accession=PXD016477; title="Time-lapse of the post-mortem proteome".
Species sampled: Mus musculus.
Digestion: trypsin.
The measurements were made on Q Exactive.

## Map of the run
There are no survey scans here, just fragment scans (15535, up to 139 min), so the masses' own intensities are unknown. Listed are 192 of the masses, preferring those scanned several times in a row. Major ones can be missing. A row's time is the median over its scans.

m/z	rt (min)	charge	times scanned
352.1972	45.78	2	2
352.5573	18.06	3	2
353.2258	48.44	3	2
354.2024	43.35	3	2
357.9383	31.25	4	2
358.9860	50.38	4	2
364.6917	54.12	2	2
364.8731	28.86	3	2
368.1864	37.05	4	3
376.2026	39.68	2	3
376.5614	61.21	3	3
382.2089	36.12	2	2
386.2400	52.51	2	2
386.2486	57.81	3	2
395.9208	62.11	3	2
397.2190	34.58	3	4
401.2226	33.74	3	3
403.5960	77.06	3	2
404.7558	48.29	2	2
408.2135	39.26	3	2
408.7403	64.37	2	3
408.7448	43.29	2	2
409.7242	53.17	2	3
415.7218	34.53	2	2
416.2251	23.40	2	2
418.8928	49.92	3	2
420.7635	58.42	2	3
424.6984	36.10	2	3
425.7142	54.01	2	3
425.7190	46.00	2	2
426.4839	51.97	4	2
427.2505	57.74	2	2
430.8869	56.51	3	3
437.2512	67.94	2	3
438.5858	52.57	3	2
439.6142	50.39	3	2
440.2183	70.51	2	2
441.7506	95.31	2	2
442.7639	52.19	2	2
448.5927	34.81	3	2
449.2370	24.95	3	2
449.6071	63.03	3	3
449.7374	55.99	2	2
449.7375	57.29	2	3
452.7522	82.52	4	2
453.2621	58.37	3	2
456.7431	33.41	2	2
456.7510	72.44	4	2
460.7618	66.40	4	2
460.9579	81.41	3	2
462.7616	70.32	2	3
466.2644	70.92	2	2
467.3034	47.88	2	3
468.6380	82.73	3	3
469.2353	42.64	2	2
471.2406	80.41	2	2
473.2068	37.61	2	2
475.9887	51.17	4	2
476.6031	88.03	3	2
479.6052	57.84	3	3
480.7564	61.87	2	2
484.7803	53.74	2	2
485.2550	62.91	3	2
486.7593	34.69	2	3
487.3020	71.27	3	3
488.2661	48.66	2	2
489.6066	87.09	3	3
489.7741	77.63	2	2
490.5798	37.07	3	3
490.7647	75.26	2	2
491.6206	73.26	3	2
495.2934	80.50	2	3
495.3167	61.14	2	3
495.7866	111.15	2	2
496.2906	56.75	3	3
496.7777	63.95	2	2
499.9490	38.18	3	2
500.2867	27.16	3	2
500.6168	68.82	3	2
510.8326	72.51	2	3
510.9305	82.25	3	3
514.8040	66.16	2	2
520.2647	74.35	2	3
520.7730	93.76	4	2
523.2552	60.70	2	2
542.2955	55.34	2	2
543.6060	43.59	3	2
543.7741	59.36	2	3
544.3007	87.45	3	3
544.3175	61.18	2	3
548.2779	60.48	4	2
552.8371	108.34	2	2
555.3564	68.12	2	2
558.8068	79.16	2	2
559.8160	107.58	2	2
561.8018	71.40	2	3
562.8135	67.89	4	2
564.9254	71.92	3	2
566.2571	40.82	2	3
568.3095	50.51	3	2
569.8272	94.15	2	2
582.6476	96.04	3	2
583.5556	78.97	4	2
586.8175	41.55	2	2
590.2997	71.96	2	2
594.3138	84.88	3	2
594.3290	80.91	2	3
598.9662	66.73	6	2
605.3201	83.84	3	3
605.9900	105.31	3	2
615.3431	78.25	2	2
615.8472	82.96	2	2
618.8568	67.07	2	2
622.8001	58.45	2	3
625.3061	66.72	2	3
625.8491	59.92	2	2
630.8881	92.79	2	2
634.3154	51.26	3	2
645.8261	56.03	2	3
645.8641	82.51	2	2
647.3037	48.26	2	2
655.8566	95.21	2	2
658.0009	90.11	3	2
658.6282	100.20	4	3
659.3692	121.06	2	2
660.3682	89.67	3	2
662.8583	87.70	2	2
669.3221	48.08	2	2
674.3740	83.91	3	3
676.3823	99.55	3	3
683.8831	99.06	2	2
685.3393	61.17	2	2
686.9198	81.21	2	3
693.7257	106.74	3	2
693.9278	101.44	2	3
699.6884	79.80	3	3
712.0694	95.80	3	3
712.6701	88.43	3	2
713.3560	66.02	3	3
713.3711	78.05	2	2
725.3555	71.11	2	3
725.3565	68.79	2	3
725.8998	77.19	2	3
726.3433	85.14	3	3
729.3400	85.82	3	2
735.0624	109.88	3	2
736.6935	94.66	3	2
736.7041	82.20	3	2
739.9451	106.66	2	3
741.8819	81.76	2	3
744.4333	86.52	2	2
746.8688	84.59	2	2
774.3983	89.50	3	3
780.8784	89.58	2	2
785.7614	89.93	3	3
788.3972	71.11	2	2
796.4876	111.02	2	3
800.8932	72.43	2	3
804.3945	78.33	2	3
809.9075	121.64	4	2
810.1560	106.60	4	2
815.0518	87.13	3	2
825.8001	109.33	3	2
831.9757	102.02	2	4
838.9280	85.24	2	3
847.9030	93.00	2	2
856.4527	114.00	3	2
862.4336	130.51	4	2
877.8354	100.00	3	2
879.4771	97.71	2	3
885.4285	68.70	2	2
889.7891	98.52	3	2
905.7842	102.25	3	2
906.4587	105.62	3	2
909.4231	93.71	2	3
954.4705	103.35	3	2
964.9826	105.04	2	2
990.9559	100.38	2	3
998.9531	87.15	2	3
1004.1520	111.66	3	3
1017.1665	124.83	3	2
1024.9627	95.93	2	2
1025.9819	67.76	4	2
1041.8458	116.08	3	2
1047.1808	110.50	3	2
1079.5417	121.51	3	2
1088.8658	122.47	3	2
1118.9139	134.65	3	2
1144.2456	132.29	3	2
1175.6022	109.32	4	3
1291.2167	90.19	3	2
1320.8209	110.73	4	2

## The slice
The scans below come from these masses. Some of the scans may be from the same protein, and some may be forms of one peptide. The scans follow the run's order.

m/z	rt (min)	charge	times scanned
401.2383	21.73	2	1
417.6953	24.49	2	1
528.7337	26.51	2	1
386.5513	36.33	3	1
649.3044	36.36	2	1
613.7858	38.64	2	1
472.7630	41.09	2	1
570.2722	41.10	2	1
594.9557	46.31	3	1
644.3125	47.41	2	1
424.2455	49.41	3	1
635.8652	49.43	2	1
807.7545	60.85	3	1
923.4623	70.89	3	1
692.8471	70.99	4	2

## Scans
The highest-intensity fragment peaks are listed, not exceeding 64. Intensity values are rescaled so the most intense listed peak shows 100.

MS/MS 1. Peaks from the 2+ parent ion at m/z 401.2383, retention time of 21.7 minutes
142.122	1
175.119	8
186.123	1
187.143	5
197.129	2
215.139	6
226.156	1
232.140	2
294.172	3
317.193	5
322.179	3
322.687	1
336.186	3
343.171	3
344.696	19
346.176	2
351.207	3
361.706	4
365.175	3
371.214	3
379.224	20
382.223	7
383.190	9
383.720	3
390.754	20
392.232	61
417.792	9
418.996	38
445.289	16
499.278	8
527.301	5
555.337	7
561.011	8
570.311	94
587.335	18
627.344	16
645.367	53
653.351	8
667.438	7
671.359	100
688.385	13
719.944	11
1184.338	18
Annotated peaks: y1 = 175.119, y2 = 232.140, y5 = 587.335, y5++ = 294.172, y6 = 688.385, y6++ = 344.696, b2 = 215.139, y3-NH3 = 371.214, y4-NH3 = 499.278, y5-NH3 = 570.311, y6-NH3 = 671.359, y6-NH3++ = 336.186, b2-H2O = 197.129, a2 = 187.143, p-H2O++ = 392.232
Matches:
  LTAQRGR (good)
Source protein: Myosin-1 (Myh1, Q5SX40)

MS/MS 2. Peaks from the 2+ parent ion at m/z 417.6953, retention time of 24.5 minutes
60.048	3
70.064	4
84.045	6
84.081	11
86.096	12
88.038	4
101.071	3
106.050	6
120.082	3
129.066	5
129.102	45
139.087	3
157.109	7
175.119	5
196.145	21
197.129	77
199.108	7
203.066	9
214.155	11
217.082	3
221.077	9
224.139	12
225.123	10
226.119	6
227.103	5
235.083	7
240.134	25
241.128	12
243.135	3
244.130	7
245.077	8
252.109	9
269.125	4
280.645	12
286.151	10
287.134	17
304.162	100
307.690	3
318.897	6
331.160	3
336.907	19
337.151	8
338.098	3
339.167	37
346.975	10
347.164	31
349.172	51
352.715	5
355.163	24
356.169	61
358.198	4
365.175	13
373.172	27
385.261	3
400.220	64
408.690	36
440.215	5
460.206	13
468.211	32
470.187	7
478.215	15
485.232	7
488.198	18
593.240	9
Annotated peaks: y1 = 106.050, y2 = 221.077, y3 = 349.172, y4 = 478.215, y5 = 593.240, b6++ = 365.175, y1-H2O = 88.038, y2-H2O = 203.066, y3-H2O = 331.160, y4-H2O = 460.206, b2-H2O = 224.139, b2-NH3 = 225.123, b3-H2O = 339.167, b4-H2O = 468.211, b6-H2O++ = 356.169, a1 = 101.071, a2 = 214.155, p-H2O++ = 408.690, DEK-H2O internal = 355.163, DEK internal = 373.172, DEKD internal = 488.198, imm E-H2O = 84.045, imm K-NH3 = 84.081, imm L/I = 86.096
Matches:
  QLDEKDS (firm)
Source protein: Myosin-1 (Myh1, Q5SX40)

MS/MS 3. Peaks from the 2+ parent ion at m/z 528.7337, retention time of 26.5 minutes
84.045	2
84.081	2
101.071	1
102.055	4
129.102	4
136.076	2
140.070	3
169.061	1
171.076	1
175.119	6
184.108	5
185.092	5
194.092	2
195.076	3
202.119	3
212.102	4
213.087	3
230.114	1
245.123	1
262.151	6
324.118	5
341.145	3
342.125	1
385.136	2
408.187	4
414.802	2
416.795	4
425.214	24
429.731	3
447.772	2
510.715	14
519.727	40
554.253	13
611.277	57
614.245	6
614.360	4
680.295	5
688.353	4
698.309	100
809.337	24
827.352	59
Annotated peaks: y1 = 175.119, y2 = 262.151, y3 = 425.214, y4 = 554.253, y5 = 611.277, y6 = 698.309, y7 = 827.352, b2 = 230.114, y2-NH3 = 245.123, y3-NH3 = 408.187, y6-H2O = 680.295, y7-H2O = 809.337, b2-H2O = 212.102, b2-NH3 = 213.087, b3-H2O = 341.145, b3-NH3 = 342.125, b6-H2O = 614.245, a1 = 101.071, a2 = 202.119, p-H2O++ = 519.727, imm E-H2O = 84.045, imm E = 102.055, imm Y = 136.076
Matches:
  QTESGEYSR (firm)
Source protein: Myosin-1 (Myh1, Q5SX40)

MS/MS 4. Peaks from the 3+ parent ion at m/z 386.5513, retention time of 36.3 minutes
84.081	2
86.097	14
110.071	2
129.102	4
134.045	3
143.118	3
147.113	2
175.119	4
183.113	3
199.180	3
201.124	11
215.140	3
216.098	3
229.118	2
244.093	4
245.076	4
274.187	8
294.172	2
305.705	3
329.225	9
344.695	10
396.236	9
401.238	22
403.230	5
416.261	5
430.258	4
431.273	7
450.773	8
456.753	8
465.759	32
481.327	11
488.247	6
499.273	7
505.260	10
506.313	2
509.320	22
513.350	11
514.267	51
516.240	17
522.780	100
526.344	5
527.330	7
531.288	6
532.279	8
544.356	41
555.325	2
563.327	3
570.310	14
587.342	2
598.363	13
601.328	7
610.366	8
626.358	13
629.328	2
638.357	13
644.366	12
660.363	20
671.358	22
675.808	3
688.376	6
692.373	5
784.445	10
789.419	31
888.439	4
Relative to scan 1, the neutral mass is about 356.17 Da heavier. Recurring here: that scan's y1, y5, y5++ and y6++.
Annotated peaks: y1 = 175.119, y5 = 587.342, y5++ = 294.172, y6++ = 344.695, y7++ = 401.238, y8++ = 465.759, y9++ = 522.780, y4-NH3 = 499.273, y5-NH3 = 570.310, y6-NH3 = 671.358, y7-NH3 = 784.445, y8-H2O++ = 456.753, y9-NH3++ = 514.267, LT internal = 215.140, NE-CO internal = 216.098, NE internal = 244.093, imm L/I = 86.097
Matches:
  INELTAQRGR (firm)
Source protein: Myosin-1 (Myh1, Q5SX40)

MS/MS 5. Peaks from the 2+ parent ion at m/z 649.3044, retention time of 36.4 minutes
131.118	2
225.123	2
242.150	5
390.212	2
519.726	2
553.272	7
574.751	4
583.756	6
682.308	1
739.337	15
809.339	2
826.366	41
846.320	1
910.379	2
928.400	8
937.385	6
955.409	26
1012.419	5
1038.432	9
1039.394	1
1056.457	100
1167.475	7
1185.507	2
Annotated peaks: y3 = 390.212, y4 = 553.272, y5 = 682.308, y6 = 739.337, y7 = 826.366, y8 = 955.409, y9 = 1056.457, b2 = 242.150, y7-NH3 = 809.339, y9-H2O++ = 519.726, y10-H2O++ = 583.756, b2-NH3 = 225.123
Matches:
  LQTESGEYSRQ (firm)
Source protein: Myosin-1 (Myh1, Q5SX40)

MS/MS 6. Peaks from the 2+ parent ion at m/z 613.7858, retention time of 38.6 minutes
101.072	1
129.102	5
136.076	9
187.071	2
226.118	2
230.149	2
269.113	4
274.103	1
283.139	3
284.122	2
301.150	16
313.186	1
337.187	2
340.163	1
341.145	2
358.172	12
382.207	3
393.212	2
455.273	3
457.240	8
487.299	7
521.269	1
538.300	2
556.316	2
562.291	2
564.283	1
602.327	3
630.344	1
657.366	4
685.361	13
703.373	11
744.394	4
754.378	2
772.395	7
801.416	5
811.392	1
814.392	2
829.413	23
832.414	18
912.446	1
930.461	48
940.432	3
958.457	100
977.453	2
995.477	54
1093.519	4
Annotated peaks: y2 = 269.113, b4 = 455.273, b5 = 556.316, b6 = 685.361, b7 = 772.395, b8 = 829.413, b9 = 958.457, b5-H2O = 538.300, b7-H2O = 754.378, b8-H2O = 811.392, a6 = 657.366, a7 = 744.394, a8 = 801.416, a9 = 930.461, GE internal = 187.071, ESG internal = 274.103, imm Q = 101.072, imm Y = 136.076
Matches:
  GRLQTESGEYS (firm)
Source protein: Myosin-1 (Myh1, Q5SX40)

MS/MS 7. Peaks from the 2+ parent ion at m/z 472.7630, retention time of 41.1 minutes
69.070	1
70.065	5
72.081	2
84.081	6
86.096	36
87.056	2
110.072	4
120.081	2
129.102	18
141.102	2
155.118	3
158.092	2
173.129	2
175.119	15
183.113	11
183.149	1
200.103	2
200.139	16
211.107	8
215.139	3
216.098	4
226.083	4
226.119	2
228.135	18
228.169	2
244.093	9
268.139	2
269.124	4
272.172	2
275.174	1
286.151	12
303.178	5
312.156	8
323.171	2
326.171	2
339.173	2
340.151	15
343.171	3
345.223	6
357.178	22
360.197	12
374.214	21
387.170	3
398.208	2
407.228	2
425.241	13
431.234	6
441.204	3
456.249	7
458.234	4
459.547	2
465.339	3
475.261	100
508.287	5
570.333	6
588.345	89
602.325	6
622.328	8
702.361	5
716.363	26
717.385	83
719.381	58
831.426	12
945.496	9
Annotated peaks: y1 = 175.119, y2 = 303.178, y3 = 374.214, y4 = 475.261, y5 = 588.345, y6 = 717.385, y7 = 831.426, b2 = 228.135, b3 = 357.178, y1-NH3 = 158.092, y2-NH3 = 286.151, y4-NH3 = 458.234, y5-H2O = 570.333, b2-NH3 = 211.107, b3-NH3 = 340.151, a2 = 200.139, AQ internal = 200.103, LT internal = 215.139, NE-CO internal = 216.098, NE-H2O internal = 226.083, NE internal = 244.093, imm L/I = 86.096, imm N = 87.056
Matches:
  INELTAQR (firm)
Source protein: Myosin-1 (Myh1, Q5SX40) (or a close relative)

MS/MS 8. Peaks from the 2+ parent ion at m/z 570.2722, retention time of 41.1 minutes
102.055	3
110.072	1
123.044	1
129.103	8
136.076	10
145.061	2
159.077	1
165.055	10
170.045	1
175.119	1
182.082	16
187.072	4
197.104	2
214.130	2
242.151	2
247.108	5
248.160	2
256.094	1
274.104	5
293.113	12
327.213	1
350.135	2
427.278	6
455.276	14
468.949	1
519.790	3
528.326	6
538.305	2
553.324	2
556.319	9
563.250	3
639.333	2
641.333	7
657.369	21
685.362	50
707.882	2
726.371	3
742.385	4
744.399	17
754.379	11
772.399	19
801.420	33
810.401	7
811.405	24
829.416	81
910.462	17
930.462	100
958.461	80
Compared with scan 6, the neutral mass is about 87.03 Da lighter. Recurring here: scan 6's b4, b5, b6, b7, b8 and b9. Shifted by that mass: that scan's y2 to 182.082 (y1 here).
Annotated peaks: y1 = 182.082, b2 = 214.130, b3 = 327.213, b4 = 455.276, b5 = 556.319, b6 = 685.362, b7 = 772.399, b8 = 829.416, b9 = 958.461, y2-H2O = 293.113, y3-H2O = 350.135, b2-NH3 = 197.104, b5-H2O = 538.305, b7-H2O = 754.379, b8-H2O = 811.405, a4 = 427.278, a5 = 528.326, a6 = 657.369, a7 = 744.399, a8 = 801.420, a9 = 930.462, SG internal = 145.061, GE-CO internal = 159.077, GE internal = 187.072, LQ internal = 242.151, ESG-H2O internal = 256.094, ESG internal = 274.104, imm E = 102.055, imm Y = 136.076
Matches:
  GRLQTESGEY (firm)
Source protein: Myosin-1 (Myh1, Q5SX40)

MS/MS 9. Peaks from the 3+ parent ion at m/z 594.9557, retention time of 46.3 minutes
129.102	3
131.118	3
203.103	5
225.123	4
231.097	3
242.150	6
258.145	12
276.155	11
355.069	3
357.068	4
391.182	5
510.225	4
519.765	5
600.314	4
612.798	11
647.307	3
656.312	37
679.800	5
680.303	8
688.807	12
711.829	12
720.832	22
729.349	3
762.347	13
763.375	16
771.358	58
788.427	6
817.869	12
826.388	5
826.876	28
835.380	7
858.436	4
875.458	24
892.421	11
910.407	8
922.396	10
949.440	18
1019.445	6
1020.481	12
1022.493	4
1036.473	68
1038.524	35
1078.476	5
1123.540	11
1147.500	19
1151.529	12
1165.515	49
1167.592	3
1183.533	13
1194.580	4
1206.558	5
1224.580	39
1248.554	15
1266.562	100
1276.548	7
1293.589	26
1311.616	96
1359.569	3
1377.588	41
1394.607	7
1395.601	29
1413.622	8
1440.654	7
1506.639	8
Compared with scan 5, the neutral mass is about 485.25 Da heavier. Recurring here: scan 5's b2. Moved by the same mass: that scan's y3 to 875.458 (y7 here), y4 to 1038.524 (y8 here), y6 to 1224.580 (y10 here), y7 to 1311.616 (y11 here), y8 to 1440.654 (y12 here).
Annotated peaks: y2 = 276.155, y3 = 391.182, y6 = 788.427, y7 = 875.458, y8 = 1038.524, y8++ = 519.765, y10 = 1224.580, y10++ = 612.798, y11 = 1311.616, y11++ = 656.312, y12 = 1440.654, y12++ = 720.832, y13++ = 771.358, y14++ = 835.380, b2 = 242.150, b10 = 1151.529, y1-H2O = 129.102, y2-H2O = 258.145, y7-NH3 = 858.436, y11-H2O++ = 647.307, y12-H2O++ = 711.829, y13-H2O++ = 762.347, y14-H2O++ = 826.388, y14-NH3++ = 826.876, b2-NH3 = 225.123, a10 = 1123.540, TE-CO internal = 203.103, TE internal = 231.097
Matches:
  LQTESGEYSRQLDEK (firm)
Source protein: Myosin-1 (Myh1, Q5SX40)

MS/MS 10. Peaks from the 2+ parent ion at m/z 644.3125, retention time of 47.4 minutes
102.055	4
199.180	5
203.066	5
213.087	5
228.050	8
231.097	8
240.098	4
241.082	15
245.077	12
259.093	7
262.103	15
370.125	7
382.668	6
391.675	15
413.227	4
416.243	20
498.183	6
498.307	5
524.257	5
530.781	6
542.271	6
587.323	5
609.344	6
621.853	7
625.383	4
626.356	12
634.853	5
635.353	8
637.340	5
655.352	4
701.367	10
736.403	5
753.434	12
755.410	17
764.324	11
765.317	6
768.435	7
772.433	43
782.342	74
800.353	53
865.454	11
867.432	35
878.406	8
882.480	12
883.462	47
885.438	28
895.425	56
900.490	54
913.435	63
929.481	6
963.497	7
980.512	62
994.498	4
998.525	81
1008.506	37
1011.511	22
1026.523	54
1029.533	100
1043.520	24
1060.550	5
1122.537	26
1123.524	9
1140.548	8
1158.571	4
Annotated peaks: y2 = 262.103, y6 = 772.433, y7 = 900.490, y8 = 1029.533, y9 = 1158.571, b2 = 259.093, b6 = 800.353, b7 = 913.435, b8 = 1026.523, y2-NH3 = 245.077, y5-H2O = 626.356, y6-NH3 = 755.410, y7-H2O = 882.480, y7-NH3 = 883.462, b2-H2O = 241.082, b3-H2O = 370.125, b4-H2O = 498.183, b6-H2O = 782.342, b6-H2O++ = 391.675, b7-H2O = 895.425, b8-H2O = 1008.506, a1 = 102.055, a2 = 231.097, a7 = 885.438, a8 = 998.525, QQR internal = 413.227, EQQR internal = 542.271
Matches:
  EEEQQRLINE (firm)
Source protein: Myosin-1 (Myh1, Q5SX40) (or a close relative)

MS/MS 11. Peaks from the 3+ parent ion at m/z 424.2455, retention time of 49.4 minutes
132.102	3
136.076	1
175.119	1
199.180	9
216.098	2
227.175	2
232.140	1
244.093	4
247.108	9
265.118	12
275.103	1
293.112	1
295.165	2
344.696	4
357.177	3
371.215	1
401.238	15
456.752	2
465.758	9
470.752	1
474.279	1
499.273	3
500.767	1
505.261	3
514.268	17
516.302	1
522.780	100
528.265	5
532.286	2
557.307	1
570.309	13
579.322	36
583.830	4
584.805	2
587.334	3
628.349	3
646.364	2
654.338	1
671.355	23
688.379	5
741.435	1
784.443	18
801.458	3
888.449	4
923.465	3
Relative to scan 4, the neutral mass is about 113.08 Da heavier. Shared peaks include that scan's y1, y5, y6++, y7++, y8++ and y9++.
Annotated peaks: y1 = 175.119, y2 = 232.140, y4 = 516.302, y5 = 587.334, y6 = 688.379, y6++ = 344.696, y7++ = 401.238, y8++ = 465.758, y9++ = 522.780, y10++ = 579.322, b2 = 227.175, y3-NH3 = 371.215, y4-NH3 = 499.273, y5-NH3 = 570.309, y6-NH3 = 671.355, y7-NH3 = 784.443, y8-H2O++ = 456.752, y9-NH3++ = 514.268, a2 = 199.180, NE-CO internal = 216.098, NE internal = 244.093, INE internal = 357.177
Matches:
  LINELTAQRGR (firm)
Source protein: Myosin-1 (Myh1, Q5SX40)

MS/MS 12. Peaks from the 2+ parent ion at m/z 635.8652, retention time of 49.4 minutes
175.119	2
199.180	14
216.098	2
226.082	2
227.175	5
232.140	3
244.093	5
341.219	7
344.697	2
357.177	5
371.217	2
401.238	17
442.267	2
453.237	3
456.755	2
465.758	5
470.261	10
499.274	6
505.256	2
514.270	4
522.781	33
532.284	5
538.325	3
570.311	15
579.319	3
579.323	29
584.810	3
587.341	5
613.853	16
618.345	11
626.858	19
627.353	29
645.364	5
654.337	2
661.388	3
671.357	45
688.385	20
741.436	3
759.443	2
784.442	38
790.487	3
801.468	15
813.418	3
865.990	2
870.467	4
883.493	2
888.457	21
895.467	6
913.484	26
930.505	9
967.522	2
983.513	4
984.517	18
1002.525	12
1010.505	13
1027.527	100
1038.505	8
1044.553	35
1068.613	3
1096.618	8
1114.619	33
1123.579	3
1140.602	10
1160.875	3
Same neutral mass as scan 11, in a different charge state and at about the same time. Shared peaks include that scan's y2, y5, y6, y6++, y7++, y8++, y9++ and y10++.
Annotated peaks: y1 = 175.119, y2 = 232.140, y5 = 587.341, y6 = 688.385, y6++ = 344.697, y7 = 801.468, y7++ = 401.238, y8 = 930.505, y8++ = 465.758, y9 = 1044.553, y9++ = 522.781, y10++ = 579.323, b2 = 227.175, b3 = 341.219, b4 = 470.261, b8 = 883.493, b10 = 1096.618, y3-NH3 = 371.217, y4-NH3 = 499.274, y5-NH3 = 570.311, y6-NH3 = 671.357, y7-NH3 = 784.442, y8-NH3 = 913.484, y8-H2O++ = 456.755, y9-NH3 = 1027.527, y9-NH3++ = 514.270, y10-NH3 = 1140.602, b4-NH3 = 453.237, a2 = 199.180, a4 = 442.267, a10 = 1068.613, p-H2O++ = 626.858, p-NH3++ = 627.353, NE-CO internal = 216.098, NE-H2O internal = 226.082, NE internal = 244.093, INE internal = 357.177
Matches:
  LINELTAQRGR (firm)
Source protein: Myosin-1 (Myh1, Q5SX40)

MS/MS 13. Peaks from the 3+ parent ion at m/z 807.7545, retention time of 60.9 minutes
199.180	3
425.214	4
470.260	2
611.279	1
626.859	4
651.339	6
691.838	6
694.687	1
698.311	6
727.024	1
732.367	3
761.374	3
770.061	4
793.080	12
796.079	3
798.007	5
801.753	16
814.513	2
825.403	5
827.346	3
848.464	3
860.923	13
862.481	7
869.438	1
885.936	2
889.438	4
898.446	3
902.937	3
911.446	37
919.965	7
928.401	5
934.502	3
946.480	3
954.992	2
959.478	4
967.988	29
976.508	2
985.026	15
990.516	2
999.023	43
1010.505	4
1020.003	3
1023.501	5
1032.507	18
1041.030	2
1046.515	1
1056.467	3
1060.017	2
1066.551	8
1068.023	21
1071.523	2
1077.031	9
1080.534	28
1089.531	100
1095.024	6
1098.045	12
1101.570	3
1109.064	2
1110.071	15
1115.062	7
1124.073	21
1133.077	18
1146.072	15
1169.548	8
Against scan 12, the neutral mass is about 1150.53 Da heavier. Recurring here: that scan's b4. Moved by the same mass, divided by the ion's charge: scan 12's y6++ to 919.965 (y16++ here), y7++ to 976.508 (y17++ here), y8++ to 1041.030 (y18++ here), y9++ to 1098.045 (y19++ here).
Annotated peaks: y3 = 425.214, y5 = 611.279, y6 = 698.311, y7 = 827.346, y8 = 928.401, y9 = 1056.467, y10 = 1169.548, y12++ = 691.838, y15++ = 869.438, y16++ = 919.965, y17++ = 976.508, y18++ = 1041.030, y19++ = 1098.045, y19+++ = 732.367, y20+++ = 770.061, b4 = 470.260, b11++ = 626.859, b15++ = 862.481, b17++ = 934.502, b18++ = 999.023, b20++ = 1124.073, y13-NH3++ = 761.374, y14-NH3++ = 825.403, y15-NH3++ = 860.923, y16-NH3++ = 911.446, y17-NH3++ = 967.988, y18-NH3++ = 1032.507, y19-NH3++ = 1089.531, y20-NH3++ = 1146.072, b18-NH3++ = 990.516, b20-H2O++ = 1115.062, a2 = 199.180, p-H2O+++ = 801.753
Matches:
  LINELTAQRGRLQTESGEYSR (firm)
Source protein: Myosin-1 (Myh1, Q5SX40)

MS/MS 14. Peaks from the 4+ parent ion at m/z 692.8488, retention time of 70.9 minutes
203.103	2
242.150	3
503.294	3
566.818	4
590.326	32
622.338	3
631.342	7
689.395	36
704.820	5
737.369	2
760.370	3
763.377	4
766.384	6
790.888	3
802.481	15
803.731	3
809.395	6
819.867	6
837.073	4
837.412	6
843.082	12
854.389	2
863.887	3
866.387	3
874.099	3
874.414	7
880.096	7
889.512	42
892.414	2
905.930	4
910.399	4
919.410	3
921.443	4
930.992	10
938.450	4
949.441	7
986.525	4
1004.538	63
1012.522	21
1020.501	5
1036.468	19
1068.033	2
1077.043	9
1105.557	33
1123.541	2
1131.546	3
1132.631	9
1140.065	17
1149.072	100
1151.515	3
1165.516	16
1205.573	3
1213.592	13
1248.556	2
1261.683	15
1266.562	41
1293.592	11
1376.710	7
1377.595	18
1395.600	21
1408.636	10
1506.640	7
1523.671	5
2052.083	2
Compared with scan 9, the neutral mass is about 985.52 Da heavier. Shared peaks include scan 9's b2. Shifted by that mass, divided by the ion's charge: that scan's y2 to 1261.683 (y11 here), y3 to 1376.710 (y12 here), y8++ to 1012.522 (y17++ here), y10++ to 1105.557 (y19++ here), y11++ to 1149.072 (y20++ here).
Annotated peaks: y4 = 503.294, y5 = 590.326, y6 = 689.395, y7 = 802.481, y8 = 889.512, y9 = 1004.538, y10 = 1132.631, y10++ = 566.818, y11 = 1261.683, y11++ = 631.342, y12 = 1376.710, y16++ = 930.992, y17++ = 1012.522, y18++ = 1077.043, y19++ = 1105.557, y19+++ = 737.369, y20++ = 1149.072, y20+++ = 766.384, y21++ = 1213.592, y21+++ = 809.395, y22+++ = 843.082, b2 = 242.150, y9-H2O = 986.525, y11-H2O++ = 622.338, y18-H2O++ = 1068.033, y20-H2O++ = 1140.065, b15-NH3++ = 874.414
Matches:
  LQTESGEYSRQLDEKDSLVSQLSR (firm)
Source protein: Myosin-1 (Myh1, Q5SX40)

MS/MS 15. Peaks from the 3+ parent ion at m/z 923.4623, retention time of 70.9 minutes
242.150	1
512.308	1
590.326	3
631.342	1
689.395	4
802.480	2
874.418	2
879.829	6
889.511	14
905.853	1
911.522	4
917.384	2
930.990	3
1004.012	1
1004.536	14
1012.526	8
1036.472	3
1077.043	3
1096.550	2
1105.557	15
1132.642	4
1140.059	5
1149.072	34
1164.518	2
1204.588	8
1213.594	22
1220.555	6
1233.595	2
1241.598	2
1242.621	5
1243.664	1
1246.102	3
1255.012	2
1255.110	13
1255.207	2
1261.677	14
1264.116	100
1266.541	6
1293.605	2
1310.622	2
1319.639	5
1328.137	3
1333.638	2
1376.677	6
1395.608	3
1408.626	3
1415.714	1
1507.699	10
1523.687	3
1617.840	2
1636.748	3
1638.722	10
The same neutral mass as scan 14, at another charge and at about the same time. The peaks in common include scan 14's y11, y11++, y16++, y17++, y18++, y19++, y20++ and y21++.
Annotated peaks: y5 = 590.326, y6 = 689.395, y7 = 802.480, y8 = 889.511, y9 = 1004.536, y10 = 1132.642, y11 = 1261.677, y11++ = 631.342, y14 = 1617.840, y16++ = 930.990, y17++ = 1012.526, y18++ = 1077.043, y19++ = 1105.557, y20++ = 1149.072, y21++ = 1213.594, y22++ = 1264.116, y23++ = 1328.137, b2 = 242.150, b13 = 1507.699, b14 = 1636.748, y11-H2O = 1243.664, y17-NH3++ = 1004.012, y19-H2O++ = 1096.550, y20-H2O++ = 1140.059, y21-H2O++ = 1204.588, y22-H2O++ = 1255.110, y23-NH3++ = 1319.639, b15-NH3++ = 874.418
Matches:
  LQTESGEYSRQLDEKDSLVSQLSR (firm)
Source protein: Myosin-1 (Myh1, Q5SX40)

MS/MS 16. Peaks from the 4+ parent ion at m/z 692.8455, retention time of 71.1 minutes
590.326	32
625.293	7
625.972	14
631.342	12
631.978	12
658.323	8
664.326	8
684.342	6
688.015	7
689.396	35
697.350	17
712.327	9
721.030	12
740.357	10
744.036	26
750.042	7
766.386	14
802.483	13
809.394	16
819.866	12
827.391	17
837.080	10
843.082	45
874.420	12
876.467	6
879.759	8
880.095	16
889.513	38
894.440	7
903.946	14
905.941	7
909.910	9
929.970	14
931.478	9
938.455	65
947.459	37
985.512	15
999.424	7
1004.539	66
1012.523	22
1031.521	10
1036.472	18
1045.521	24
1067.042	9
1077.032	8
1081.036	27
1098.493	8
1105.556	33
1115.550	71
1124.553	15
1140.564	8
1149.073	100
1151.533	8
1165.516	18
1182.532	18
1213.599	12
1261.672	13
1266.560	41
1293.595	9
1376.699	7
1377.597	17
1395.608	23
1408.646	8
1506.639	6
The same neutral mass as scan 15, in a different charge state and at about the same time. Shared peaks include that scan's y8, y9, y11, y11++, y17++, y19++, y20++ and y21++.
Annotated peaks: y5 = 590.326, y6 = 689.396, y7 = 802.483, y8 = 889.513, y9 = 1004.539, y11 = 1261.672, y11++ = 631.342, y12 = 1376.699, y17++ = 1012.523, y19++ = 1105.556, y20++ = 1149.073, y20+++ = 766.386, y21++ = 1213.599, y21+++ = 809.394, y22+++ = 843.082, b10 = 1151.533, y20-NH3++ = 1140.564, b15-NH3++ = 874.420
Matches:
  LQTESGEYSRQLDEKDSLVSQLSR (firm)
Source protein: Myosin-1 (Myh1, Q5SX40)

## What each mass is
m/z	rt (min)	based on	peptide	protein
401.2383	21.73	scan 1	LTAQRGR	Myh1
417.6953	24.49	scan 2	QLDEKDS	Myh1
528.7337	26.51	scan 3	QTESGEYSR	Myh1
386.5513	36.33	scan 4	INELTAQRGR	Myh1
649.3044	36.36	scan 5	LQTESGEYSRQ	Myh1
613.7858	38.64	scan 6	GRLQTESGEYS	Myh1
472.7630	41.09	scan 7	INELTAQR	Myh1 (or a close relative)
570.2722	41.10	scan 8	GRLQTESGEY	Myh1
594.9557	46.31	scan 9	LQTESGEYSRQLDEK	Myh1
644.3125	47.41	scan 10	EEEQQRLINE	Myh1 (or a close relative)
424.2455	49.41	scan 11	LINELTAQRGR	Myh1
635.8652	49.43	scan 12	LINELTAQRGR	Myh1
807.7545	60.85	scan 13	LINELTAQRGRLQTESGEYSR	Myh1
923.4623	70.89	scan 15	LQTESGEYSRQLDEKDSLVSQLSR	Myh1
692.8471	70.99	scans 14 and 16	LQTESGEYSRQLDEKDSLVSQLSR	Myh1

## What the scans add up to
- Scans 1, 2, 3, 4, 5, 6, 7, 8, 9, 10, 11, 12, 13, 14, 15 and 16: 13 peptides of Myosin-1 (Myh1, Q5SX40). These scans cover residues 1270-1310 of its 1942 residues. 2 of the peptides could also come from a close relative.